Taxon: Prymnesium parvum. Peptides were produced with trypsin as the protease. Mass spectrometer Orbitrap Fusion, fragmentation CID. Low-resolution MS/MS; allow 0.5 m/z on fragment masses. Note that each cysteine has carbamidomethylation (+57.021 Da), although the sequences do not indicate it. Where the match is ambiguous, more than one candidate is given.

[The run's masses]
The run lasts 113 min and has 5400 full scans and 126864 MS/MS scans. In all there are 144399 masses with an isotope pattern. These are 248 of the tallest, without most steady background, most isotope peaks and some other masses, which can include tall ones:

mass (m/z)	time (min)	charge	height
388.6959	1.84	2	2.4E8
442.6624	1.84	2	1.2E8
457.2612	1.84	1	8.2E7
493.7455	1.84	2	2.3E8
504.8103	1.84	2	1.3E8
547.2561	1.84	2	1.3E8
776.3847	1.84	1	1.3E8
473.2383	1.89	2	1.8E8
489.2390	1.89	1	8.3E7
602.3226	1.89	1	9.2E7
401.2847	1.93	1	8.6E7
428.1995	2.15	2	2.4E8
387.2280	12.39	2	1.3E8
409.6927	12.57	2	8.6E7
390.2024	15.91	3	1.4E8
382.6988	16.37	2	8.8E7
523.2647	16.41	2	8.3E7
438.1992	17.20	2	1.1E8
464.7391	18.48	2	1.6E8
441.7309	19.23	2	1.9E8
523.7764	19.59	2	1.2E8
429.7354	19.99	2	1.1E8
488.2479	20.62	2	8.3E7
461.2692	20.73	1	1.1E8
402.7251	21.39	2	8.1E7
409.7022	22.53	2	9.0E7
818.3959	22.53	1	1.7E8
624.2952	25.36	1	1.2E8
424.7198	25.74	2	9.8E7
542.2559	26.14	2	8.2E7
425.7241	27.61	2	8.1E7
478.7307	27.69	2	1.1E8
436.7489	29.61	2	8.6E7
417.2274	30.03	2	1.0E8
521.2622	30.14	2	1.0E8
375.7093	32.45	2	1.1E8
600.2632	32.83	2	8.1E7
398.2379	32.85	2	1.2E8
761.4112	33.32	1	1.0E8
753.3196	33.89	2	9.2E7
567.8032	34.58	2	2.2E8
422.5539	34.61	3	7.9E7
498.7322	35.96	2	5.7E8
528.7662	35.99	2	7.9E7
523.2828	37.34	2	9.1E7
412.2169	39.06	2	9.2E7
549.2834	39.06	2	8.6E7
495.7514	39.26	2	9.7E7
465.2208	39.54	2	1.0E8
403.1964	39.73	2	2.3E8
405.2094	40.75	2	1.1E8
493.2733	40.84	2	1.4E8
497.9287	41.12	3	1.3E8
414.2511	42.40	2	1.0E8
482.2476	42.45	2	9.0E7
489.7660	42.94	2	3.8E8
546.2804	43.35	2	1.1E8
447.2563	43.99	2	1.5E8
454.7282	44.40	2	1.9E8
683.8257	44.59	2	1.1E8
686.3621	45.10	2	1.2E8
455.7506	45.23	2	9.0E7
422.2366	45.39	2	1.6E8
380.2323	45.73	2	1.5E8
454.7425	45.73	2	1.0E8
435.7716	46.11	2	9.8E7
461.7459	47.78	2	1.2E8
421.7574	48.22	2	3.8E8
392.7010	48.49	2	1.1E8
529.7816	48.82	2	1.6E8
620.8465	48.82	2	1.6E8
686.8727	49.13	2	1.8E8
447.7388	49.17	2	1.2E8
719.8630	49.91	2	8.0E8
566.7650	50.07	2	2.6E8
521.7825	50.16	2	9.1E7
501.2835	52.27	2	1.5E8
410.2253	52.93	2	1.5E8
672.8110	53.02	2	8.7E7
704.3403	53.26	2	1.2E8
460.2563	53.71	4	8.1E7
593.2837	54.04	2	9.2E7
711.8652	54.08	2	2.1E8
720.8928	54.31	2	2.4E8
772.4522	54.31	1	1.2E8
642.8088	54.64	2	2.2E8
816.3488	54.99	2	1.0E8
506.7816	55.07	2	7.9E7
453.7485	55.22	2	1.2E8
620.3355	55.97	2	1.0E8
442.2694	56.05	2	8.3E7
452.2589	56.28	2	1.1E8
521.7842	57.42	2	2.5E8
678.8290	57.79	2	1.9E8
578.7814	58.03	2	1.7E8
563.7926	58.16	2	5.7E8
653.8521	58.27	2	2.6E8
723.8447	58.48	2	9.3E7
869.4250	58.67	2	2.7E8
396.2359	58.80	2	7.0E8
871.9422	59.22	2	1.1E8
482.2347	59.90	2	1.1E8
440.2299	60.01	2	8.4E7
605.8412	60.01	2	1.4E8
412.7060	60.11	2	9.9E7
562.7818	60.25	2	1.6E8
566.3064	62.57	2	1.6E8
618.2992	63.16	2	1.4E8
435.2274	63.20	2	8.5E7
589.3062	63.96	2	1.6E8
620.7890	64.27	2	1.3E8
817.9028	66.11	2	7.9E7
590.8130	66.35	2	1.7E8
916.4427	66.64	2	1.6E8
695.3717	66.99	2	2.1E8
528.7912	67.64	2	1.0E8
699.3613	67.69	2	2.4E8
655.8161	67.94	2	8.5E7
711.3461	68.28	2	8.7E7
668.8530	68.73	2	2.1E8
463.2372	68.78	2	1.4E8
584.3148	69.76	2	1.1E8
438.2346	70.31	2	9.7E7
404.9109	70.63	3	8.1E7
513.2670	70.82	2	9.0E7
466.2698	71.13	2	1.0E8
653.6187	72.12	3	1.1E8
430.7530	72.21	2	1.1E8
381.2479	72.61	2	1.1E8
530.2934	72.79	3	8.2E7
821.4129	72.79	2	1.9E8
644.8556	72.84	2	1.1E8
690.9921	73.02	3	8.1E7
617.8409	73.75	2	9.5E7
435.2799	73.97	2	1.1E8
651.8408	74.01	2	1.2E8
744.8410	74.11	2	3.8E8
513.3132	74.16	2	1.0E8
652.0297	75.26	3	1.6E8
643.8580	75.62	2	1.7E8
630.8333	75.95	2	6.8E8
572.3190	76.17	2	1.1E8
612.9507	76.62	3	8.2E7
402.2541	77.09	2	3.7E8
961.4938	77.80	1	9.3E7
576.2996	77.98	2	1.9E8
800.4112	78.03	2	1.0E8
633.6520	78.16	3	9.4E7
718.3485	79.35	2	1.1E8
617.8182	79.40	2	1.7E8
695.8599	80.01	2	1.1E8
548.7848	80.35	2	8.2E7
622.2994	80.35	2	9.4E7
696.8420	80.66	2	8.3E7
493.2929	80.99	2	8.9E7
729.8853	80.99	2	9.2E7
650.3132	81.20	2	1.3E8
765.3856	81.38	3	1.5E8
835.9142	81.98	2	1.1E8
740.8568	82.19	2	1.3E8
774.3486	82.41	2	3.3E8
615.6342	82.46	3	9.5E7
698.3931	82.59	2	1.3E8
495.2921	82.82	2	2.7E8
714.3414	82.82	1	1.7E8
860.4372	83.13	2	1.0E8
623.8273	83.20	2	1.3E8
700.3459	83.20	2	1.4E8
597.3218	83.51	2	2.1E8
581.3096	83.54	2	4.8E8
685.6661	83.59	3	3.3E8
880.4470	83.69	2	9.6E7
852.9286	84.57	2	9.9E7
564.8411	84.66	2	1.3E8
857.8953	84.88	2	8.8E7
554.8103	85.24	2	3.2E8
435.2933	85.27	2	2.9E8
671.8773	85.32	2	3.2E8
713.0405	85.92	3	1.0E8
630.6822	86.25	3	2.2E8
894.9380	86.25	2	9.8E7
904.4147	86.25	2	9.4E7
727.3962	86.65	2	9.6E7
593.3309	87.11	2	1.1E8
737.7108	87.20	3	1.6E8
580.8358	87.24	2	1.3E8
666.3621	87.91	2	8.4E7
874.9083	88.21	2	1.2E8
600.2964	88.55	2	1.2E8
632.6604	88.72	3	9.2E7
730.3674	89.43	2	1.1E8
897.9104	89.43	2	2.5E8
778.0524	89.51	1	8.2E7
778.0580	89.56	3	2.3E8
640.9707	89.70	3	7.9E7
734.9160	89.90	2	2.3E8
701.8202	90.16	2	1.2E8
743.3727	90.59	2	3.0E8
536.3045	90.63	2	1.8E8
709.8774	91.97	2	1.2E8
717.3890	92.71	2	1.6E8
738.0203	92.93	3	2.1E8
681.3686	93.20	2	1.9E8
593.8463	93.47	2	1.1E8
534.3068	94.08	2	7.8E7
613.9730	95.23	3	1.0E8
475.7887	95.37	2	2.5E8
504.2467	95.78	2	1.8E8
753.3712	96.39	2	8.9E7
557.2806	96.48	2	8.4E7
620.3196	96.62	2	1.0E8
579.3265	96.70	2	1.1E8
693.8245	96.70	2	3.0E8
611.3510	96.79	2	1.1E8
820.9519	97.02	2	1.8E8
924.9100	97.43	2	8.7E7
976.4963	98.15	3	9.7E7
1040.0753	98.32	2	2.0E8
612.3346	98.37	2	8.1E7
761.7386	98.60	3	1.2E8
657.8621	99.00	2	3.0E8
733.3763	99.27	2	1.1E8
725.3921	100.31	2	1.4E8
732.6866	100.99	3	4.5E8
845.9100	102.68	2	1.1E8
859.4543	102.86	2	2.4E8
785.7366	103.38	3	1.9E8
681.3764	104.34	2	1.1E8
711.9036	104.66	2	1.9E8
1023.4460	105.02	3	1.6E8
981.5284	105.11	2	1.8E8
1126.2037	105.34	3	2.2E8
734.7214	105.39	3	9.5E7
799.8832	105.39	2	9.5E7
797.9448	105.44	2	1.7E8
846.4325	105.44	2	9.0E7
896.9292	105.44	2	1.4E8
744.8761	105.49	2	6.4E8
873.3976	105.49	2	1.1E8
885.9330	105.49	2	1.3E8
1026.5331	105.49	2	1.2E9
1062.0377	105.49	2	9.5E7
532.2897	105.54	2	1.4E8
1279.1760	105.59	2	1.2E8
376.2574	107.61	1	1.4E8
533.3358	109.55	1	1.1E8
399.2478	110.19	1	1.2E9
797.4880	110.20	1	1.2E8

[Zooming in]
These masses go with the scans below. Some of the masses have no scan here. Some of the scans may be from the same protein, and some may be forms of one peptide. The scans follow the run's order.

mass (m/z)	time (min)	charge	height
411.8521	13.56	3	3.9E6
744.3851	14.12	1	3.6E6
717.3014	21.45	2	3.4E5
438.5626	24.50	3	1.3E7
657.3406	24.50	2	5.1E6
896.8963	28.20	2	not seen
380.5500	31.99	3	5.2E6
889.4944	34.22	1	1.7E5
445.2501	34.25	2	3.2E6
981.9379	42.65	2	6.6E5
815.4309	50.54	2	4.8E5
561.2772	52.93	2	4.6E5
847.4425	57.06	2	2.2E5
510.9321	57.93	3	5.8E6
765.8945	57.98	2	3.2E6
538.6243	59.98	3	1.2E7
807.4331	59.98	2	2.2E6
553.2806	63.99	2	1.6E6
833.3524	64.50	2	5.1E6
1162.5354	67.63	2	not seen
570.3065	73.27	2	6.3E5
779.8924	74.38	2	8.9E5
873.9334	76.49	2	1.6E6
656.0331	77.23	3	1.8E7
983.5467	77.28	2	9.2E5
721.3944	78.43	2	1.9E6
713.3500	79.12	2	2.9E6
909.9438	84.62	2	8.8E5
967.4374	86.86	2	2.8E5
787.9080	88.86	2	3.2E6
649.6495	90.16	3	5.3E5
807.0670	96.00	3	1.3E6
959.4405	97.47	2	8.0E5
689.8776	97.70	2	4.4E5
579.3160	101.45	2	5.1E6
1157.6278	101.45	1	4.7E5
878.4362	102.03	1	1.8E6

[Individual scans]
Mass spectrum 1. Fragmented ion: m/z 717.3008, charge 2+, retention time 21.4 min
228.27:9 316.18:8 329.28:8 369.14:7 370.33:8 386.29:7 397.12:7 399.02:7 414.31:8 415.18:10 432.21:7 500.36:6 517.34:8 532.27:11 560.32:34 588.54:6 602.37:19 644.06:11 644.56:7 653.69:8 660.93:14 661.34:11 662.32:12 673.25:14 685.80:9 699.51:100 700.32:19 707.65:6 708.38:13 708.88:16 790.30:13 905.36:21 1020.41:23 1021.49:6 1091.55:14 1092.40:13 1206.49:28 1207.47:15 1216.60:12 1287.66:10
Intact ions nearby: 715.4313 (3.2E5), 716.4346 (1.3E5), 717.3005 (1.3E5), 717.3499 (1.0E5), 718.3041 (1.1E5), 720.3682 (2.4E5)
Peak assignments: b2 (228.27); y3-H2O (329.28); a4 (386.29); b4-NH3 (397.12); b4 (414.31); y6 (532.27); b6 (644.06); y13++ (660.93); y7 (661.34); precursor-H2O++ (708.38); y8 (790.30); y9 (905.36); y10 (1020.41); y10 13C (1021.49); y11 (1091.55); y12 (1206.49); y12 13C (1207.47); b12 (1216.60); b13 (1287.66)
Peptide call: LNDADDEEGGAEAK
Certainty: confident, 99%

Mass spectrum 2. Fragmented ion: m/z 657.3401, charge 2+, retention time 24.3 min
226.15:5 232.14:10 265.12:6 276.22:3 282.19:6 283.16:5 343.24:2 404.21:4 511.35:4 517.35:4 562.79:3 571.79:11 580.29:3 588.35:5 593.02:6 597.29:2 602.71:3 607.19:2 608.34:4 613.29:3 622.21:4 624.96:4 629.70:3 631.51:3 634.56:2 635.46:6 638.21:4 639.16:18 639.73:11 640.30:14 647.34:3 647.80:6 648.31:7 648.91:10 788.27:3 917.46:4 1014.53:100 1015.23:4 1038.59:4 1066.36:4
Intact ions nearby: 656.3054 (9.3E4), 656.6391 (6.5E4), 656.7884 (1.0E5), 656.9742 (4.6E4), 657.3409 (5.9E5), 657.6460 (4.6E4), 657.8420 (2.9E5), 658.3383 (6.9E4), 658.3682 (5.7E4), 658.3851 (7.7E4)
Peak assignments: y2 (276.22); b3-H2O (282.19); y3 (404.21); y4 (517.35); y10++ (571.79); y5 (588.35); b6-NH3 (638.21); precursor-H2O++ (648.31); y8 (917.46); y9 (1014.53); b10 (1038.59)
Peptide call: GNKPEEAALQTR
Certainty: confident, 99%

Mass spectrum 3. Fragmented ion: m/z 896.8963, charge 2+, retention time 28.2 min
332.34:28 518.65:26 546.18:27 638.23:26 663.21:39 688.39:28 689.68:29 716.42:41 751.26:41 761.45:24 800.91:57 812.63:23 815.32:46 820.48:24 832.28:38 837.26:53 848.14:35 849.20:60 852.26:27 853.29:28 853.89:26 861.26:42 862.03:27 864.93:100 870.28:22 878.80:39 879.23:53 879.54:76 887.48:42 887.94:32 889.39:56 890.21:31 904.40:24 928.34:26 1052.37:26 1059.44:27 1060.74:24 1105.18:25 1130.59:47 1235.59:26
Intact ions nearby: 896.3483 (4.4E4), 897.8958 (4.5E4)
Peak assignments: y4 (332.34); b7 (663.21); y8 (761.45); y9 (832.28); y19++ (853.29); precursor-H2O++ (887.94); y10 (889.39); y10 13C (890.21); b10 (904.40); y12 (1059.44); y13 (1130.59)
Peptide call: SSTASNDAGIGADQGEGGAK
Certainty: probable, 90%

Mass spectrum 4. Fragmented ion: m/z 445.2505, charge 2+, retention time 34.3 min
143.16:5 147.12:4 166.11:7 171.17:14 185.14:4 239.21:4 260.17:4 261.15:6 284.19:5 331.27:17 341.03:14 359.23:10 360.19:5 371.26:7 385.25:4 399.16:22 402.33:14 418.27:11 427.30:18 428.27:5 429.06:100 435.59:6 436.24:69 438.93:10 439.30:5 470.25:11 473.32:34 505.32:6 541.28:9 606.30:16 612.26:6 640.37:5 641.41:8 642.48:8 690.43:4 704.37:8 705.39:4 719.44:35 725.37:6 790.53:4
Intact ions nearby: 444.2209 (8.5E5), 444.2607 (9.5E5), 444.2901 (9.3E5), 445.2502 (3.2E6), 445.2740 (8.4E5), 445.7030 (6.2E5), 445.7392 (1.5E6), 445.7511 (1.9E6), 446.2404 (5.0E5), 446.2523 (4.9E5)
Peak assignments: a2 (143.16); y1 (147.12); b2 (171.17); b3 (284.19); b4 (385.25); y4 (418.27); precursor-H2O++ (436.24); y5 (505.32); y6 (606.30); y7 (719.44); b8-H2O (725.37); y8 (790.53)
Peptide call: VALTSDVGK
Certainty: confident, 99%

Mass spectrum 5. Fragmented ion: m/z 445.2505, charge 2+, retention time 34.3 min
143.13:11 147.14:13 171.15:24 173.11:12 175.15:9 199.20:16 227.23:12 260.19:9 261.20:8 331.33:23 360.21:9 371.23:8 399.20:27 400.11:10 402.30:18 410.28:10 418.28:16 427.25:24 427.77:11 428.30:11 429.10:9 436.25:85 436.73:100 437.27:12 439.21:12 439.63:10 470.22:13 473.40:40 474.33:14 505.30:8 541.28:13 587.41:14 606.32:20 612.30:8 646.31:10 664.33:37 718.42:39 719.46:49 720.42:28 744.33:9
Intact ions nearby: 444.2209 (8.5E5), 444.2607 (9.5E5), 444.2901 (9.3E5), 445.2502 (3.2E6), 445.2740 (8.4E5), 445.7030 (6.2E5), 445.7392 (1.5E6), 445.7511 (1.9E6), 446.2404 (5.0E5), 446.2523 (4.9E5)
The same precursor as scan 4 and at about the same time. Shared peaks include scan 4's b2, y1, y4, y5, y6 and y7.
Peak assignments: a2 (143.13); y1 (147.14); b2 (171.15); y7++ (360.21); y4 (418.28); precursor-H2O++ (436.25); y5 (505.30); b6 (587.41); y6 (606.32); y7 (719.46); y7 13C (720.42)
Peptide call: VALTSDVGK
Certainty: confident, 99%

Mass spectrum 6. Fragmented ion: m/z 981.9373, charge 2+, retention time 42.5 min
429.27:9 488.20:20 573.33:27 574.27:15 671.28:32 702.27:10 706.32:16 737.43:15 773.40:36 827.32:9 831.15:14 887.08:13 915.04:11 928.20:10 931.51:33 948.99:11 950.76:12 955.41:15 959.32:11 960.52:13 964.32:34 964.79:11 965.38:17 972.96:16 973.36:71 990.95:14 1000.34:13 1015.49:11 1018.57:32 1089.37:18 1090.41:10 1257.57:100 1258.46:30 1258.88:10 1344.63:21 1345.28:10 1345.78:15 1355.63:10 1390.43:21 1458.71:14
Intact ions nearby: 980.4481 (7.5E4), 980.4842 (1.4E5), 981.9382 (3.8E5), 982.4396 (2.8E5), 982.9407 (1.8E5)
Peak assignments: y5 (429.27); b5-NH3 (488.20); y7 (573.33); y8 (702.27); b8 (706.32); y9 (773.40); y10-NH3 (827.32); y11 (931.51); precursor-H2O++ (973.36); b12-NH3 (1015.49); y12 (1018.57); y15 (1257.57); y15 13C (1258.46); y16 (1344.63); y18 (1458.71)
Peptide call: QFGGDGGSPAASSAAEGSGGAPK
Certainty: probable, 90%

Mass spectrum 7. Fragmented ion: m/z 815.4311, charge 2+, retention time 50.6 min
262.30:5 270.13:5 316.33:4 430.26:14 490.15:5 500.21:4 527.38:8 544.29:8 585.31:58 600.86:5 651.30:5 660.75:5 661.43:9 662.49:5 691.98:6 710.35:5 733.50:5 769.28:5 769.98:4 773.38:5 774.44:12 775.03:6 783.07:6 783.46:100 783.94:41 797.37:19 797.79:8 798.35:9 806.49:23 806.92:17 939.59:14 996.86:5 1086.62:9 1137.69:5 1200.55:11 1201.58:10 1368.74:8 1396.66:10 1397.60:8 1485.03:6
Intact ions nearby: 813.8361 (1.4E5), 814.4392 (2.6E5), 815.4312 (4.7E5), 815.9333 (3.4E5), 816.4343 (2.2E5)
Peak assignments: nothing assigned
Peptide call: none found

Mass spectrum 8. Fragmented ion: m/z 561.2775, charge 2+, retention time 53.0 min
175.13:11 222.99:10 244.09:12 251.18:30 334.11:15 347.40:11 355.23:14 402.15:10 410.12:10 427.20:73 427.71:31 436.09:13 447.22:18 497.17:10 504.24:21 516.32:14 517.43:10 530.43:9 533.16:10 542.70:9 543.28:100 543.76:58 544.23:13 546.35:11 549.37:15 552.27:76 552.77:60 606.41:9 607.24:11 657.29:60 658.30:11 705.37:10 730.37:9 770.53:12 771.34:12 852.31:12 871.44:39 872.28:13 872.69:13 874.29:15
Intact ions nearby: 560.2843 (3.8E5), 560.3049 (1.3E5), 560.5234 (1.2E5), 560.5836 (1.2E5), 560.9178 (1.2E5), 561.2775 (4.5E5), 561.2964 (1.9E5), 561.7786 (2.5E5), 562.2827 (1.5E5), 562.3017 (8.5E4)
Peak assignments: a2 (222.99); b2 (251.18); b3-H2O (334.11); y3 (347.40); b4-H2O (447.22); precursor-H2O++ (552.27); y5 (657.29); y5 13C (658.30); y6 (770.53); y7 (871.44); y7 13C (872.28); b7 (874.29)
Peptide call: YSTIYM(+15.99)VTK
Certainty: confident, 99%

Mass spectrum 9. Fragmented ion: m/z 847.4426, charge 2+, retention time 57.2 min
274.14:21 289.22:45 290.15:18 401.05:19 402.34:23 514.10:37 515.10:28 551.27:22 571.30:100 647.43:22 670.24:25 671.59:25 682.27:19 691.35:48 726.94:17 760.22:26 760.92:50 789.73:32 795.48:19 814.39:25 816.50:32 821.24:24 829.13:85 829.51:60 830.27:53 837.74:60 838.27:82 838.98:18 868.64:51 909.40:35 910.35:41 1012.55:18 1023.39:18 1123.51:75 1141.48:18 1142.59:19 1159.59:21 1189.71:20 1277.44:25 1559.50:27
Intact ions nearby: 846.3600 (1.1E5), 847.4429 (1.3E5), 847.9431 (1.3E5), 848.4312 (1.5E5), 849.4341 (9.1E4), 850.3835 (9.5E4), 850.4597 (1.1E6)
Peak assignments: y2 (274.14); b7-NH3 (551.27); y5 (571.30); y6 (670.24); b8 (682.27); y14++ (691.35); y15++ (726.94); precursor-H2O++ (838.27); y8 (868.64); y10 (1012.55); b13 (1123.51)
Peptide call: AVAAPSANGSPTVPAEVR
Certainty: probable, 90%

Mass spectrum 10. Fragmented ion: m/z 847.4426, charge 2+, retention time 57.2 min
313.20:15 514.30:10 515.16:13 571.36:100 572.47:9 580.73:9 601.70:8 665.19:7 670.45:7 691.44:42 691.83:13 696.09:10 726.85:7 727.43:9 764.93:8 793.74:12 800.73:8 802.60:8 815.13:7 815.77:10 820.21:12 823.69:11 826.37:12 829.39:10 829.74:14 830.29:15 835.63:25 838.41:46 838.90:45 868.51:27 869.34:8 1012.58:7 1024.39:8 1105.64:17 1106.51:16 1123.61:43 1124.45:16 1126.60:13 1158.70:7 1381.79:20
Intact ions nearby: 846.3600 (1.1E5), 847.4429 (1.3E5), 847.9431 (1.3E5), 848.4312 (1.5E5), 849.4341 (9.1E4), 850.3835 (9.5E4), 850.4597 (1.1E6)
The same precursor as scan 9 and at about the same time. Recurring here: that scan's b13, y5, y6, y8, y10, y14++ and y15++.
Peak assignments: b4 (313.20); y5 (571.36); y5 13C (572.47); b8-NH3 (665.19); y6 (670.45); y14++ (691.44); y15++ (726.85); b10 (826.37); precursor-H2O++ (838.41); y8 (868.51); y8 13C (869.34); y10 (1012.58); b12 (1024.39); b13-H2O (1105.64); b13 (1123.61); b13 13C (1124.45); y11 (1126.60); y14 (1381.79)
Peptide call: AVAAPSANGSPTVPAEVR
Certainty: probable, 90%

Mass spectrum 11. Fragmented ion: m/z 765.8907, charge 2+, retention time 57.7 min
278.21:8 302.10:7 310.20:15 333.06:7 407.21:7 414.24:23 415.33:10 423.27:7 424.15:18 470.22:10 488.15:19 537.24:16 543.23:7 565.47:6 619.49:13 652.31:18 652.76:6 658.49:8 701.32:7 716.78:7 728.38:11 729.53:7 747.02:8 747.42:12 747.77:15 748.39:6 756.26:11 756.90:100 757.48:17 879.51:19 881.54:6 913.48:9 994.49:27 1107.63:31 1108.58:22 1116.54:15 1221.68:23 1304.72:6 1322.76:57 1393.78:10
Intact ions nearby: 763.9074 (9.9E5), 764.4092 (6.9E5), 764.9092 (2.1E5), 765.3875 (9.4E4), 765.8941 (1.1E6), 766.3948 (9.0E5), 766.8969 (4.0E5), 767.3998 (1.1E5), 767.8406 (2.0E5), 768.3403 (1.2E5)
Peak assignments: y2 or b3 (310.20); y3-NH3 (407.21); b4 (423.27); y3 (424.15); y4 or b5 (537.24); b6 (652.31); precursor-H2O++ (756.90); y7 (879.51); b8 (881.54); y8 or b9 (994.49); b10 (1107.63); y9 (1108.58); y10 or b11 (1221.68); y11-H2O (1304.72); y11 (1322.76); y12 (1393.78)
Peptide call: HATLNDTQIINYK
Certainty: probable, 90%

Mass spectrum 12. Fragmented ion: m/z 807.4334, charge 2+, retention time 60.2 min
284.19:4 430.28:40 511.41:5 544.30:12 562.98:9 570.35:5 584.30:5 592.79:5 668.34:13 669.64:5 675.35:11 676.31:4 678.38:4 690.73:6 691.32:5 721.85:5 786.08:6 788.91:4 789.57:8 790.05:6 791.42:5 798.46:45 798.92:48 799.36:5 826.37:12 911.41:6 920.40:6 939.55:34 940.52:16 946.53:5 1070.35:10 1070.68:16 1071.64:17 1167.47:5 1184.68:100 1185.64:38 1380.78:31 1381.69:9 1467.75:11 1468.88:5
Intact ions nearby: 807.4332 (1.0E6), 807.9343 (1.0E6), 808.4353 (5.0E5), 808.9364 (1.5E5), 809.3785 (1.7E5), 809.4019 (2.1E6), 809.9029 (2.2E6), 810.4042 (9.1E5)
Peak assignments: y4 (430.28); a5 (511.41); y5 (544.30); b11++ (592.79); b6 (668.34); y6 (675.35); y6 13C (676.31); precursor-H2O++ (798.92); b8 (826.37); b9 (939.55); b9 13C (940.52); y9 (946.53); b10 (1070.68); b11-NH3 (1167.47); b11 (1184.68); b11 13C (1185.64); b13 (1380.78); b13 13C (1381.69); b14 (1467.75); b14 13C (1468.88)
Peptide call: RPITAESAIMNPVSK
Certainty: confident, 99%

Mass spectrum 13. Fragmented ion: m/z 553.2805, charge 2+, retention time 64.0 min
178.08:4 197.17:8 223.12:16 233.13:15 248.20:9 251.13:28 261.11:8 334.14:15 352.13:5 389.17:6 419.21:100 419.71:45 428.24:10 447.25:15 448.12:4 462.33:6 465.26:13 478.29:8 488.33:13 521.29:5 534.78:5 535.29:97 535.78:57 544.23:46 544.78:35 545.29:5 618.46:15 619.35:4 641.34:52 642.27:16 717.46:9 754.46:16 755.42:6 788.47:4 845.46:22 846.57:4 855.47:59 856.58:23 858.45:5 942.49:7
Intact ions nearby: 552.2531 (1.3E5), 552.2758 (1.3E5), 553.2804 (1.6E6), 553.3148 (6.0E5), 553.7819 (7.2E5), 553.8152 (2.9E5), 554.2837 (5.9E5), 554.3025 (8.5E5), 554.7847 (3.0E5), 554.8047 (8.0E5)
Relative to scan 8, the neutral mass is about 15.99 Da lighter. Recurring here: scan 8's b2. Shifted by that mass: that scan's b7 to 858.45, y5 to 641.34, y6 to 754.46, y7 to 855.47.
Peak assignments: a2 (223.12); b2-H2O (233.13); y2 (248.20); b2 (251.13); b3-H2O (334.14); b3 (352.13); y7-H2O++ (419.21); y7++ (428.24); b4-H2O (447.25); b4-H2O 13C (448.12); b4 (465.26); y4 (478.29); precursor-H2O++ (544.23); y5 (641.34); y5 13C (642.27); y6 (754.46); y6 13C (755.42); y7 (855.47); y7 13C (856.58); b7 (858.45); y8 (942.49)
Peptide call: YSTIYMVTK
Certainty: confident, 99%

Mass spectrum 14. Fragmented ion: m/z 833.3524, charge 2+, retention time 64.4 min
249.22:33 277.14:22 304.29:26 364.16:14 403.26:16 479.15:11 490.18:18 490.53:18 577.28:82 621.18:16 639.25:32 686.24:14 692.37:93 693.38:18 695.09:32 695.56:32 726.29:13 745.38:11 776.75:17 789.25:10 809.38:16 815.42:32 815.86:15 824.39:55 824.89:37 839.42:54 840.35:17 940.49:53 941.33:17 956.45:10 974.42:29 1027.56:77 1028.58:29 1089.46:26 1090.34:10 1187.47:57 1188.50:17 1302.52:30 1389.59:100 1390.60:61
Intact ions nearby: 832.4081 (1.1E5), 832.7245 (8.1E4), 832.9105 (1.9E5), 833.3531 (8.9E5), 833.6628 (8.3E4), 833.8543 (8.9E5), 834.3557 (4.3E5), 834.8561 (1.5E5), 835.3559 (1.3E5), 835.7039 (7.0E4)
Peak assignments: a2 (249.22); b2 (277.14); y2 (304.29); b3 (364.16); y3 (403.26); b4 (479.15); y4 (490.18); y5 (577.28); b5-H2O (621.18); b5 (639.25); y6 (692.37); y6 13C (693.38); y12++ (695.56); b6 (726.29); y13++ (776.75); b7-H2O (809.38); precursor-H2O++ (824.39); y7 (839.42); y7 13C (840.35); y8 (940.49); y8 13C (941.33); b8-H2O (956.45); b8 (974.42); y9 (1027.56); y9 13C (1028.58); b9 (1089.46); b9 13C (1090.34); y10 (1187.47); y10 13C (1188.50); y11 (1302.52); y12 (1389.59); y12 13C (1390.60)
Peptide call: LYSDCSTFDSSVER
Certainty: confident, 99%

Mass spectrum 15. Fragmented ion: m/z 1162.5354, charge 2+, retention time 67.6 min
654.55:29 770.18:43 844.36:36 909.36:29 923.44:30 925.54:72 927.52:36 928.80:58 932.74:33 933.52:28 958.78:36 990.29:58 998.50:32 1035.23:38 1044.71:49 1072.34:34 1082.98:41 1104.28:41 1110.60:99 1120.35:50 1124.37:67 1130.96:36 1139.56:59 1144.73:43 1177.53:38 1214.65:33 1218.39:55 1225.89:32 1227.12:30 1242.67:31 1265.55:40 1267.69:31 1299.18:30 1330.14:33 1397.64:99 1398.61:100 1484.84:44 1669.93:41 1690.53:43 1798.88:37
Peak assignments: b6 (654.55); y8-H2O (909.36); y8 (927.52); y15 (1484.84); y17 (1669.93)
Peptide call: QAYYAGGQGQNGGGSGQEILDPR selected as M+1
Certainty: possible, 60%

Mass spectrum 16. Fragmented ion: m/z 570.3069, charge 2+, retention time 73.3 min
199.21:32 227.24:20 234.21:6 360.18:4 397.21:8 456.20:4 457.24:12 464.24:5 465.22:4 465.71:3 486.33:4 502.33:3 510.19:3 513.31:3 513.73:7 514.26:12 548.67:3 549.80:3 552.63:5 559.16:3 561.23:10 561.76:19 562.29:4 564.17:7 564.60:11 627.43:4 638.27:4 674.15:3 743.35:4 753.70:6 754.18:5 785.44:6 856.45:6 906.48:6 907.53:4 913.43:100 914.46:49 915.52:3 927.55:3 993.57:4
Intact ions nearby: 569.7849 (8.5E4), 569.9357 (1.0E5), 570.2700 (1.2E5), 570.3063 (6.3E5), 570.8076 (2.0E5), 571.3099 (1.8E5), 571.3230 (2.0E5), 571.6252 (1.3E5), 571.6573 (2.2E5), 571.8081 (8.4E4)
Peak assignments: a2 (199.21); b2 (227.24); y2 (234.21); y3 (397.21); y8++ (457.24); b5 (502.33); y4 (510.19); y9++ (514.26); precursor-H2O++ (561.23); b7 (743.35); y6 (785.44); y7 (856.45); b8 (906.48); b8 13C (907.53); y8 (913.43); y8 13C (914.46); b9 (993.57)
Peptide call: IIGAM(+15.99)QLYSK
Certainty: confident, 99%

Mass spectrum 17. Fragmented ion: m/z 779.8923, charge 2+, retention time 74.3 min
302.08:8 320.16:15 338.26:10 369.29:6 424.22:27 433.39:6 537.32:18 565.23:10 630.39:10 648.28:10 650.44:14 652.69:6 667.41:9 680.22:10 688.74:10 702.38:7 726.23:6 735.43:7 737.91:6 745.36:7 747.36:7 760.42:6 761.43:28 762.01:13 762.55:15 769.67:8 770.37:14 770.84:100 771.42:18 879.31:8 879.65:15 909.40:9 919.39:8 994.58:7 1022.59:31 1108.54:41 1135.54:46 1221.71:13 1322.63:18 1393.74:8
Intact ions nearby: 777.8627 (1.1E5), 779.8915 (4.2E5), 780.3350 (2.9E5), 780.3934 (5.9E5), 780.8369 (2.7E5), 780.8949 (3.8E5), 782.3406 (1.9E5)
Relative to scan 11, the neutral mass is about 28.00 Da heavier. Recurring here: that scan's y3, y7, y9, y11 and y12. Shifted by that mass: scan 11's b6 to 680.22, b8 to 909.40, b10 to 1135.54.
Peak assignments: b3-H2O (320.16); b3 (338.26); y3 (424.22); b4-H2O (433.39); y4 (537.32); b5 (565.23); y5 (650.44); b6 (680.22); y6-H2O (760.42); y6-NH3 (761.43); precursor-H2O++ (770.84); y7 (879.65); b8 (909.40); b9 (1022.59); y9 (1108.54); b10 (1135.54); y10 (1221.71); y11 (1322.63); y12 (1393.74)
Peptide call: (+27.99)-HATLNDTQIINYK
Certainty: probable, 90%

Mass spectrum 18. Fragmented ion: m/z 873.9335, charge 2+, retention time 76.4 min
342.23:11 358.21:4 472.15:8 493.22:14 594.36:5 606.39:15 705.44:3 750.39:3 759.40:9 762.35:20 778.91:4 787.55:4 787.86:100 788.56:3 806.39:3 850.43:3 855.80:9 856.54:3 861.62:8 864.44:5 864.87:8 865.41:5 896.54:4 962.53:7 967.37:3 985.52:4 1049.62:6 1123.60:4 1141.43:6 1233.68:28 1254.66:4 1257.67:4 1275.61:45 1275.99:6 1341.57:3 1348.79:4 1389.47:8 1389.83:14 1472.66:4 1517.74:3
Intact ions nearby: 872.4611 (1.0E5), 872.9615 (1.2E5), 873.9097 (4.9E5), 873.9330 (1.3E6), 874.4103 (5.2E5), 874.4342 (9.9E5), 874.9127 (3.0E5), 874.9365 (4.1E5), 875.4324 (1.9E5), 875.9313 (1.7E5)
Peak assignments: b3 (358.21); b4 (472.15); y5 (493.22); y6 (606.39); y7 (705.44); y15-H2O++ (750.39); y15++ (759.40); y8 (762.35); y9 (861.62); precursor-H2O++ (864.87); y10 (962.53); b9-H2O (967.37); b9 (985.52); y11 (1049.62); b11-H2O (1123.60); b11 (1141.43); b12 (1254.66); y13-H2O (1257.67); y13 (1275.61); b13 (1341.57); y14 (1389.83); b14 (1472.66); y15 (1517.74)
Peptide call: TQQNPESTVGVLSMAGK
Certainty: confident, 99%

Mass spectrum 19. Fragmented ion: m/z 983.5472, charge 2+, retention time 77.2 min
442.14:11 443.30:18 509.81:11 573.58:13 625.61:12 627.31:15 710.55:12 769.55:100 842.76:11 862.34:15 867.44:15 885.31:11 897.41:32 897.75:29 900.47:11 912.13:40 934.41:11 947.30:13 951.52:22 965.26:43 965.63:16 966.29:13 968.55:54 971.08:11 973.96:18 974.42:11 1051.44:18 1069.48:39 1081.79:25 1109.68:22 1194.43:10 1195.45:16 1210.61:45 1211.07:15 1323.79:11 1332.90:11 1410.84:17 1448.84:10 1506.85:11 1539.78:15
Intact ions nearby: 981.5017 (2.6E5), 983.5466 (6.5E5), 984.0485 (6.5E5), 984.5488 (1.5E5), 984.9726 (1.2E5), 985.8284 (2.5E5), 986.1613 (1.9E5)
Peak assignments: y4-H2O (442.14); y4-NH3 (443.30); y5 (573.58); y7 (769.55); b8-H2O (867.44); b8 (885.31); y8 (897.41); y9-NH3 (951.52); y9 (968.55); precursor-H2O++ (974.42); b10-H2O (1051.44); b10 (1069.48); y10 (1081.79); y11 (1210.61); y12 (1323.79); y13 (1410.84); b14 (1506.85); y14 (1539.78)
Peptide call: LNAQESIELAKPVIQQGK
Certainty: confident, 99%

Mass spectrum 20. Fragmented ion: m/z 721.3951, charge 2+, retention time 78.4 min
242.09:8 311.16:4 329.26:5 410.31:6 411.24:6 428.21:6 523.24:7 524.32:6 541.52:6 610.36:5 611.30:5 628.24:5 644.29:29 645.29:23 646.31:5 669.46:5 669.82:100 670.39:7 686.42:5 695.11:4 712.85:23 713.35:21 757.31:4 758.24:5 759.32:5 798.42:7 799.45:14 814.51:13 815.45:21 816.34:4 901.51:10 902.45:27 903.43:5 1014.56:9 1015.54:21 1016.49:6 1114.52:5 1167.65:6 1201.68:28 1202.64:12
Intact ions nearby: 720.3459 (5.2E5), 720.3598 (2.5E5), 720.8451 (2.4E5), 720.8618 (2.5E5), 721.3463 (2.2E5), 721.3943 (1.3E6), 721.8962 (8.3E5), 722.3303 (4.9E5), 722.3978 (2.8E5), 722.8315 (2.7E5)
Peak assignments: b2 (242.09); b3-H2O (311.16); b3 (329.26); b4-H2O (410.31); b4-NH3 (411.24); b4 (428.21); b5-H2O (523.24); b5 (541.52); b6-H2O (610.36); b6-NH3 (611.30); b6 (628.24); y6 (644.29); precursor-NH3++ (713.35); y7 (757.31); b8 (798.42); y8 (814.51); y9 (901.51); y10 (1014.56)
Peptide call: IQSVLSGLPAAEEK
Certainty: confident, 99%

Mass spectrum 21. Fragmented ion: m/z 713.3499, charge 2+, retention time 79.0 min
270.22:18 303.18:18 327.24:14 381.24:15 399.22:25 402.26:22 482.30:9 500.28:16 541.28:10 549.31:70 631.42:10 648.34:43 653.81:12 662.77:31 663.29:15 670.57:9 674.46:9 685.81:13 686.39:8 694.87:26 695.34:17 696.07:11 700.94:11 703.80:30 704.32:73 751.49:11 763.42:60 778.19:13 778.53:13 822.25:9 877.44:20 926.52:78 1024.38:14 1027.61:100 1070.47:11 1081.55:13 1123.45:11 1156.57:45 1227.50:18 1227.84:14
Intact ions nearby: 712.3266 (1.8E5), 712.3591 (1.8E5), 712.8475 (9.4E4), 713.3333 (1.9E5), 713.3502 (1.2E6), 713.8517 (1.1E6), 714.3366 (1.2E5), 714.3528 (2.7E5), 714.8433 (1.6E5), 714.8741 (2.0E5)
Peak assignments: b3 (270.22); y2 (303.18); b4-H2O (381.24); b4 (399.22); y3 (402.26); b5-H2O (482.30); b5 (500.28); y4 (549.31); y5-NH3 (631.42); y5 (648.34); y11-H2O++ (653.81); y11++ (662.77); b6 (663.29); precursor-H2O++ (704.32); y6 (763.42); b7 (778.19); b8 (877.44); y7 (926.52); b9 (1024.38); y8 (1027.61); b10 (1123.45); y9 (1156.57); y10 (1227.50)
Peptide call: TPAETYDVFVQR
Certainty: confident, 99%

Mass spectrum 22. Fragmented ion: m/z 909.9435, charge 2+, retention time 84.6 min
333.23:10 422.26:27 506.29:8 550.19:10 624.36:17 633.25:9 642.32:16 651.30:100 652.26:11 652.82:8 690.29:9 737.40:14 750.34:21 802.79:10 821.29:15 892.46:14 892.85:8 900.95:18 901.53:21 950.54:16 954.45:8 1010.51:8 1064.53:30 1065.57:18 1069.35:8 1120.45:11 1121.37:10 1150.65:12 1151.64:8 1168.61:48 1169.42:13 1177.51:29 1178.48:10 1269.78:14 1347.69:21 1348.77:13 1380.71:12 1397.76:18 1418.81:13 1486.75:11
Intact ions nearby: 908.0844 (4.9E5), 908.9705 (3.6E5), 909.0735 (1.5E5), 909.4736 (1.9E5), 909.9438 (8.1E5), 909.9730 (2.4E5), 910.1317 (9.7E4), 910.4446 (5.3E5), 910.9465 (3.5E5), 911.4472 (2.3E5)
Peak assignments: y3 (422.26); y4 (550.19); b7-H2O (624.36); y5-H2O (633.25); b7 (642.32); y5 (651.30); y5 13C (652.26); b8-H2O (737.40); y6 (750.34); y7 (821.29); precursor-H2O++ (900.95); y8 (950.54); y9 (1064.53); y9 13C (1065.57); b11 (1069.35); b12-H2O (1150.65); b12 (1168.61); b12 13C (1169.42); y10 (1177.51); y10 13C (1178.48); b13 (1269.78); y12 (1347.69); y12 13C (1348.77); b14-NH3 (1380.71); b14 (1397.76); y13 (1418.81)
Peptide call: TLGEAGLLNEAVTQCKD
Certainty: confident, 99%

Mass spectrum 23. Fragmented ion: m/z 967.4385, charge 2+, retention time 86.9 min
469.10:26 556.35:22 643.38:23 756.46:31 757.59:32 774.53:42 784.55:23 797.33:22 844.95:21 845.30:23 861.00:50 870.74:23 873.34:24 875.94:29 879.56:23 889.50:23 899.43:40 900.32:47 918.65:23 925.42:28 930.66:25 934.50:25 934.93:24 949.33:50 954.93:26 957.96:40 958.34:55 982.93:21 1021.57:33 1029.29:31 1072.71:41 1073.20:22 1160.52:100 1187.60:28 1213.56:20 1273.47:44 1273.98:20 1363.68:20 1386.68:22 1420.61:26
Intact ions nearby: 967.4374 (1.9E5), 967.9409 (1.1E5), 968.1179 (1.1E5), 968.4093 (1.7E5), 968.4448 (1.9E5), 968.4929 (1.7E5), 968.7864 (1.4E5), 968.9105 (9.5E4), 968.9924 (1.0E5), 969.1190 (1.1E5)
Peak assignments: b6-H2O (643.38); b7-H2O (756.46); b7 (774.53); y6 (784.55); y7 (899.43); b8 (934.50); precursor-H2O++ (958.34); y9 (1160.52); y10 (1273.47); y11 (1420.61)
Peptide call: VLEATFICTDNSNFM(+15.99)R
Certainty: confident, 99%

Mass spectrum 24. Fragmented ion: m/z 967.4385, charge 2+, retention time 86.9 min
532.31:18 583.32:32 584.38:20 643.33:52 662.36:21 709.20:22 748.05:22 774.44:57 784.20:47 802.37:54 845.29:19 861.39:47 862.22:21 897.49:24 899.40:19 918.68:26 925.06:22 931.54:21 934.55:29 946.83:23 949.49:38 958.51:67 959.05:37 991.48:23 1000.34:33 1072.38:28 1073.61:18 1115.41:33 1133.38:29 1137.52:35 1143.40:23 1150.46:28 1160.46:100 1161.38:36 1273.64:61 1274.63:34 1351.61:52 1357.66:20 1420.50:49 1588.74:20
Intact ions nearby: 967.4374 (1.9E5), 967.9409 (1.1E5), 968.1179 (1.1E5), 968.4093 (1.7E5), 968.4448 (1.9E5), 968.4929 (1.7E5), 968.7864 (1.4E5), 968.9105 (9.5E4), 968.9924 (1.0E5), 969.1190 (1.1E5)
Same precursor as scan 23 and at about the same time. The peaks in common include scan 23's b7, b8, y6, y7, y9, y10 and y11.
Peak assignments: y4 (583.32); b6-H2O (643.33); b7 (774.44); y6 (784.20); y14++ (861.39); y7 (899.40); b8 (934.55); precursor-H2O++ (958.51); y8 (1000.34); y9-NH3 (1143.40); b10 (1150.46); y9 (1160.46); y9 13C (1161.38); y10 (1273.64); y10 13C (1274.63); b12 (1351.61); y11 (1420.50)
Peptide call: VLEATFICTDNSNFM(+15.99)R
Certainty: confident, 99%

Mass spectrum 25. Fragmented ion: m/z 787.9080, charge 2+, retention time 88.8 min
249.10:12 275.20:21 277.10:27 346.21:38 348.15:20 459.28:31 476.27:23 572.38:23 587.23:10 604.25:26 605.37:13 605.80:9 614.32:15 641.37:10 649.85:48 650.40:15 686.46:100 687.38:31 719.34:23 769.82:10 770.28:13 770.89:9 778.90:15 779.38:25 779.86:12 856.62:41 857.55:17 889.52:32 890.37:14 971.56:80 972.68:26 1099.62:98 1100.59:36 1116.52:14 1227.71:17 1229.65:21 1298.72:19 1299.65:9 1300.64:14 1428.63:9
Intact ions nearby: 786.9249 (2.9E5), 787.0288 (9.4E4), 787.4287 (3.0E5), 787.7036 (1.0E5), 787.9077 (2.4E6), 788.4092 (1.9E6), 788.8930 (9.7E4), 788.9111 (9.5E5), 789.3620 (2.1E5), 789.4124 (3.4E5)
Peak assignments: a2 (249.10); y3 (275.20); b2 (277.10); y4 (346.21); b3 (348.15); y5 (459.28); b4 (476.27); y6 (572.38); b5-NH3 (587.23); b5 (604.25); b5 13C (605.37); y12++ (614.32); y13++ (649.85); y7 (686.46); y7 13C (687.38); b6 (719.34); precursor-H2O++ (778.90); y9 (856.62); y9 13C (857.55); b8 (889.52); b8 13C (890.37); y10 (971.56); y10 13C (972.68); y11 (1099.62); y11 13C (1100.59); b10 (1116.52); y12 (1227.71); b11 (1229.65); y13 (1298.72); y13 13C (1299.65); b12 (1300.64); b14 (1428.63)
Peptide call: FEAQQDAVNLLAGAK
Certainty: confident, 99%

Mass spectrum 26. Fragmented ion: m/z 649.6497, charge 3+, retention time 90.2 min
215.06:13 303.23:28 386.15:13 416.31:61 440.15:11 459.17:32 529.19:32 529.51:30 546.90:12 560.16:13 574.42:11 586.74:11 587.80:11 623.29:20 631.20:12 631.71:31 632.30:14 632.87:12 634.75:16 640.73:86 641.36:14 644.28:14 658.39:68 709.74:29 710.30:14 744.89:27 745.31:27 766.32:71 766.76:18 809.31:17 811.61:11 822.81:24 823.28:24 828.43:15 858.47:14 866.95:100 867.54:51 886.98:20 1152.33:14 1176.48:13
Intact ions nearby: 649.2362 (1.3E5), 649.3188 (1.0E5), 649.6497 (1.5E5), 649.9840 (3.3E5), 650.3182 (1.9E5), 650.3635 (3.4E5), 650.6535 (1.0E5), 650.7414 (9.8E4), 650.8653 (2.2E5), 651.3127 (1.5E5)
Peak assignments: b2 (215.06); y2 (303.23); y6++ (386.15); y3 (416.31); b4 (459.17); y4 (529.19); b9++ (560.16); y5-NH3 (641.36); y5 (658.39); b12++ (709.74); y12++ (745.31); b13++ (766.32); y13++ (809.31); b14++ (822.81); y7 (828.43); y14++ (866.95); b15++ (886.98); b10 (1176.48)
Peptide call: DVDEPREDYGLELLQR
Certainty: confident, 99%

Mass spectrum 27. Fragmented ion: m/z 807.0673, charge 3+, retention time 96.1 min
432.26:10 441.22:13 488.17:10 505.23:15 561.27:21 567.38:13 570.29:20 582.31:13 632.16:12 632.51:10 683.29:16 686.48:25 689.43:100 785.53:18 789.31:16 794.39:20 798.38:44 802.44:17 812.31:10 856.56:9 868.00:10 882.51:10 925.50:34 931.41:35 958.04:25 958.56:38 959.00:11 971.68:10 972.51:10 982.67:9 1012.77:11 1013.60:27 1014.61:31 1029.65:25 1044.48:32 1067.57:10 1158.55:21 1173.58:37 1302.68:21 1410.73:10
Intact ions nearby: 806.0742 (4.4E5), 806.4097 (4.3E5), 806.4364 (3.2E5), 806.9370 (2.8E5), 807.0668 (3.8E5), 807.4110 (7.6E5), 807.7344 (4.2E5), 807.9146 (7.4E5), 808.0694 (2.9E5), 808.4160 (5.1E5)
Against scan 25, this peptide measures about 844.38 Da heavier. The peaks in common include that scan's y7, y9 and y10.
Peak assignments: b5-NH3 (488.17); b5 (505.23); b10++ (561.27); y7 (686.48); b7 (689.43); y8 (785.53); y9 (856.56); y18++ (958.04); y10 (971.68); b12-H2O (1302.68); y14-NH3 (1410.73)
Peptide call: NGDFAPSRFEAQQDAVNLLAGAK
Certainty: probable, 90%

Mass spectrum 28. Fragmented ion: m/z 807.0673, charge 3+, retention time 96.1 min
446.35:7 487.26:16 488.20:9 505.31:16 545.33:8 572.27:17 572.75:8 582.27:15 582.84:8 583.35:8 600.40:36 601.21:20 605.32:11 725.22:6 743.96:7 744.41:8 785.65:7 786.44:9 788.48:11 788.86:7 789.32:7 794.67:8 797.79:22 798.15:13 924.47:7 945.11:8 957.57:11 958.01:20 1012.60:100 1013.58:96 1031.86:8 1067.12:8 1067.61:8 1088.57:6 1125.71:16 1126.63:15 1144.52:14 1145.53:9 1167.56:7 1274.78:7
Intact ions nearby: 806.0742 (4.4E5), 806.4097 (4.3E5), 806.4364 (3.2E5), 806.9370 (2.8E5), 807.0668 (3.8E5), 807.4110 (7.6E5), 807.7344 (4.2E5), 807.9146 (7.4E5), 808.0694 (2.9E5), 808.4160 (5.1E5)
The same precursor as scan 27 and at about the same time. Shared peaks include that scan's b5, y8 and y18++.
Peak assignments: b5-H2O (487.26); b5 (505.31); y6 (572.27); y12-H2O++ (605.32); b13++ (725.22); y8 (785.65); b17++ (924.47); y18++ (958.01); y20++ (1067.12)
Peptide call: NGDFAPSRFEAQQDAVNLLAGAK
Certainty: possible, 60%

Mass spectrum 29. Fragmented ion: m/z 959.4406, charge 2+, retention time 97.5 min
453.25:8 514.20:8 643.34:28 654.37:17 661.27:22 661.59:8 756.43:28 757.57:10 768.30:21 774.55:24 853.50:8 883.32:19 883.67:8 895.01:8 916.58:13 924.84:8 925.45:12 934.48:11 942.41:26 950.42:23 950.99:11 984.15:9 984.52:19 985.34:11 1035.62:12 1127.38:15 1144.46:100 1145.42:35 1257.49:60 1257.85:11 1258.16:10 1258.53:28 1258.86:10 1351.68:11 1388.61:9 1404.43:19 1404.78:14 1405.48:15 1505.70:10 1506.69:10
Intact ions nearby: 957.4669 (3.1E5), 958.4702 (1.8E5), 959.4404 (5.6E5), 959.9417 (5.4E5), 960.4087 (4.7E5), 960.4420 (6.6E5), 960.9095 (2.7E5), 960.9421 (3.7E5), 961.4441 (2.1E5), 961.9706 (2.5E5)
Against scan 23, this peptide measures about 16.00 Da lighter. Recurring here: that scan's b7 and b8. Moved by the same mass: that scan's y6 to 768.30, y7 to 883.32, y9 to 1144.46, y10 to 1257.49, y11 to 1404.43.
Peak assignments: y3 (453.25); b5 (514.20); b6-H2O (643.34); y5 (654.37); b6 (661.27); b7-H2O (756.43); b7-H2O 13C (757.57); y6 (768.30); b7 (774.55); y14++ (853.50); y7 (883.32); b8-H2O (916.58); b8 (934.48); precursor-H2O++ (950.42); y8 (984.52); y8 13C (985.34); b9 (1035.62); y9 (1144.46); y9 13C (1145.42); y10 (1257.49); b12 (1351.68); y11 (1404.43); y12 (1505.70); y12 13C (1506.69)
Peptide call: VLEATFICTDNSNFMR
Certainty: confident, 99%

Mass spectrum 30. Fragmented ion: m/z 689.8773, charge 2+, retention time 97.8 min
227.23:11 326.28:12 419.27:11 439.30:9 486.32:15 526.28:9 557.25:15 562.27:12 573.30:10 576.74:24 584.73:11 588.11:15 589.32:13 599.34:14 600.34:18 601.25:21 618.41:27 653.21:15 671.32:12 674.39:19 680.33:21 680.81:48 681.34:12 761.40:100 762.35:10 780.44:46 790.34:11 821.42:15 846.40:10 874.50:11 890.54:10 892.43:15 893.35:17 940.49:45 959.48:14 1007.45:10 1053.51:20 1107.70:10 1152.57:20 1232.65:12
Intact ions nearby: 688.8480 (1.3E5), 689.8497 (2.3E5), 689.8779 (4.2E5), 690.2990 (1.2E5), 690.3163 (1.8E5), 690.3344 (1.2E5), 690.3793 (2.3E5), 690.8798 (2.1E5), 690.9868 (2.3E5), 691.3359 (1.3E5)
Peak assignments: b2 (227.23); b3 (326.28); b4 (439.30); y9++ (576.74); b5 (599.34); precursor-H2O++ (680.81); y6 (780.44); y7 (940.49); y8 (1053.51); b9 (1107.70); y9 (1152.57)
Peptide call: LIVICPTFYPR
Certainty: confident, 99%

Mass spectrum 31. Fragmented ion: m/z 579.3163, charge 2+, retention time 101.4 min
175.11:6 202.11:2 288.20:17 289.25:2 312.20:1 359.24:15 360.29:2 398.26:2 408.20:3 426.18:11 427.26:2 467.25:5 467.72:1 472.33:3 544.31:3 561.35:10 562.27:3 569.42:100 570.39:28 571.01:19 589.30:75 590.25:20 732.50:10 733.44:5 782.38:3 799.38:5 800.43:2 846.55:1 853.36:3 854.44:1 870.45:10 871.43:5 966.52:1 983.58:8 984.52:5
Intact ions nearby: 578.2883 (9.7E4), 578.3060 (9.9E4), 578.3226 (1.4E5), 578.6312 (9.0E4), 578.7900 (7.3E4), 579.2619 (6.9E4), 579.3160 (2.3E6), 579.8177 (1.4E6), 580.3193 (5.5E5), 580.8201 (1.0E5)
Peak assignments: y1 (175.11); y2 (288.20); b3 (312.20); y3 (359.24); y3 13C (360.29); a4 (398.26); b4-H2O (408.20); b4 (426.18); b4 13C (427.26); y8++ (467.25); y4 (472.33); a5 (561.35); y5 (569.42); b5 (589.30); b5 13C (590.25); y6 (732.50); y6 13C (733.44); b7-NH3 (782.38); b7 (799.38); b7 13C (800.43); b8-NH3 (853.36); b8-NH3 13C (854.44); b8 (870.45); b8 13C (871.43); b9-NH3 (966.52); b9 (983.58); b9 13C (984.52)
Peptide call: (-17.03)-QLSNYPLALR
Certainty: confident, 99%

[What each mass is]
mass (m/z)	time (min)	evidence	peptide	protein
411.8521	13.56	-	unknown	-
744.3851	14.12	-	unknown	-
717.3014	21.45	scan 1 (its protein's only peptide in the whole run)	LNDADDEEGGAEAK	Transcription initiation factor IIF subunit alpha (A0AB34ILQ7) (rests on one peptide)
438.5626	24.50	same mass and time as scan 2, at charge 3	GNKPEEAALQTR	Clathrin heavy chain linker core motif domain-containing protein (A0AB34J3M4)
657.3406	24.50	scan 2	GNKPEEAALQTR	Clathrin heavy chain linker core motif domain-containing protein (A0AB34J3M4)
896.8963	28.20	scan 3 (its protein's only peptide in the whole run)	SSTASNDAGIGADQGEGGAK	U3 small nucleolar RNA-associated protein 25 (A0AB34IJL6) (rests on one peptide)
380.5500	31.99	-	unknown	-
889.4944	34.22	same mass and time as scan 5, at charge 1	VALTSDVGK	26S proteasome regulatory subunit RPN10 (A0AB34JU37)
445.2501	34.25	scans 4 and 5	VALTSDVGK	26S proteasome regulatory subunit RPN10 (A0AB34JU37)
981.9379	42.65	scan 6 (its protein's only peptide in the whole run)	QFGGDGGSPAASSAAEGSGGAPK	Transcriptional regulator (A0AB34JRF7) (rests on one peptide)
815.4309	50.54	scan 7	unknown	-
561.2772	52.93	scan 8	YSTIYM(+15.99)VTK	Clathrin heavy chain linker core motif domain-containing protein (A0AB34J3M4)
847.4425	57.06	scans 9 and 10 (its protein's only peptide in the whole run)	AVAAPSANGSPTVPAEVR	MobA-like NTP transferase domain-containing protein (A0AB34KA89) (rests on one peptide)
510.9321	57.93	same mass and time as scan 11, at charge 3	HATLNDTQIINYK	Clathrin heavy chain linker core motif domain-containing protein (A0AB34J3M4)
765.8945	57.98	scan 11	HATLNDTQIINYK	Clathrin heavy chain linker core motif domain-containing protein (A0AB34J3M4)
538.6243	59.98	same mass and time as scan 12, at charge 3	RPITAESAIMNPVSK	Clathrin heavy chain linker core motif domain-containing protein (A0AB34J3M4)
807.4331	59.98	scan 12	RPITAESAIMNPVSK	Clathrin heavy chain linker core motif domain-containing protein (A0AB34J3M4)
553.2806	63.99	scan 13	YSTIYMVTK	Clathrin heavy chain linker core motif domain-containing protein (A0AB34J3M4)
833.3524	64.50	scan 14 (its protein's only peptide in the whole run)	LYSDCSTFDSSVER	peptidylprolyl isomerase (A0AB34JNY0) (rests on one peptide)
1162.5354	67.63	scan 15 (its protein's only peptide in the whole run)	QAYYAGGQGQNGGGSGQEILDPR selected as M+1 (uncertain)	SEP domain-containing protein (A0AB34IRA2), if the peptide is right (rests on one peptide)
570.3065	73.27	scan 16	IIGAM(+15.99)QLYSK	Clathrin heavy chain linker core motif domain-containing protein (A0AB34J3M4)
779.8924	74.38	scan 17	(+27.99)-HATLNDTQIINYK	Clathrin heavy chain linker core motif domain-containing protein (A0AB34J3M4)
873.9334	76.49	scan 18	TQQNPESTVGVLSMAGK	26S proteasome regulatory subunit RPN10 (A0AB34JU37)
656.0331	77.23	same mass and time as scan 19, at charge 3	LNAQESIELAKPVIQQGK	Clathrin heavy chain linker core motif domain-containing protein (A0AB34J3M4)
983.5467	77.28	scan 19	LNAQESIELAKPVIQQGK	Clathrin heavy chain linker core motif domain-containing protein (A0AB34J3M4)
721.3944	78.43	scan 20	IQSVLSGLPAAEEK	26S proteasome regulatory subunit RPN10 (A0AB34JU37)
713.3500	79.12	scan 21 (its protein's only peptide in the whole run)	TPAETYDVFVQR	Formate/nitrite transporter (A0AB34IXV5) (rests on one peptide)
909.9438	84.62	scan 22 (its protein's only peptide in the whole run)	TLGEAGLLNEAVTQCKD	SEP domain-containing protein (A0AB34IRA2) (rests on one peptide)
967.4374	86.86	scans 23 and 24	VLEATFICTDNSNFM(+15.99)R	26S proteasome regulatory subunit RPN10 (A0AB34JU37)
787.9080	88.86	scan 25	FEAQQDAVNLLAGAK	26S proteasome regulatory subunit RPN10 (A0AB34JU37)
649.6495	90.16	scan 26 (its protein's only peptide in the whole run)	DVDEPREDYGLELLQR	Plastid lipid-associated protein/fibrillin conserved domain-containing protein (A0AB34IX23) (rests on one peptide)
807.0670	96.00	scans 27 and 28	NGDFAPSRFEAQQDAVNLLAGAK	26S proteasome regulatory subunit RPN10 (A0AB34JU37)
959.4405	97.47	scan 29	VLEATFICTDNSNFMR	26S proteasome regulatory subunit RPN10 (A0AB34JU37)
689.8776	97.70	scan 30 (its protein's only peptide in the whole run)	LIVICPTFYPR	Uncharacterized protein (A0AB34JAG3) (rests on one peptide)
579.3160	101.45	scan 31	(-17.03)-QLSNYPLALR	Clathrin heavy chain linker core motif domain-containing protein (A0AB34J3M4)
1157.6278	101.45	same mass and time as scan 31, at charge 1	(-17.03)-QLSNYPLALR	Clathrin heavy chain linker core motif domain-containing protein (A0AB34J3M4)
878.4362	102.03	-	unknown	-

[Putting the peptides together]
- Scans 2, 8, 11, 12, 13, 16, 17, 19 and 31: 7 peptides of Clathrin heavy chain linker core motif domain-containing protein (AB1Y20_005213, A0AB34J3M4). These scans cover residues 66-80, 147-159, 181-190, 276-284, 347-356, 433-450 and 578-589 of its 603 residues.
- Scans 4, 5, 18, 20, 23, 24, 25, 27 and 29: 6 peptides of 26S proteasome regulatory subunit RPN10 (AB1Y20_019070, A0AB34JU37). These scans cover residues 2-57, 63-71 and 404-417 of its 427 residues. Scan 28 may belong here too.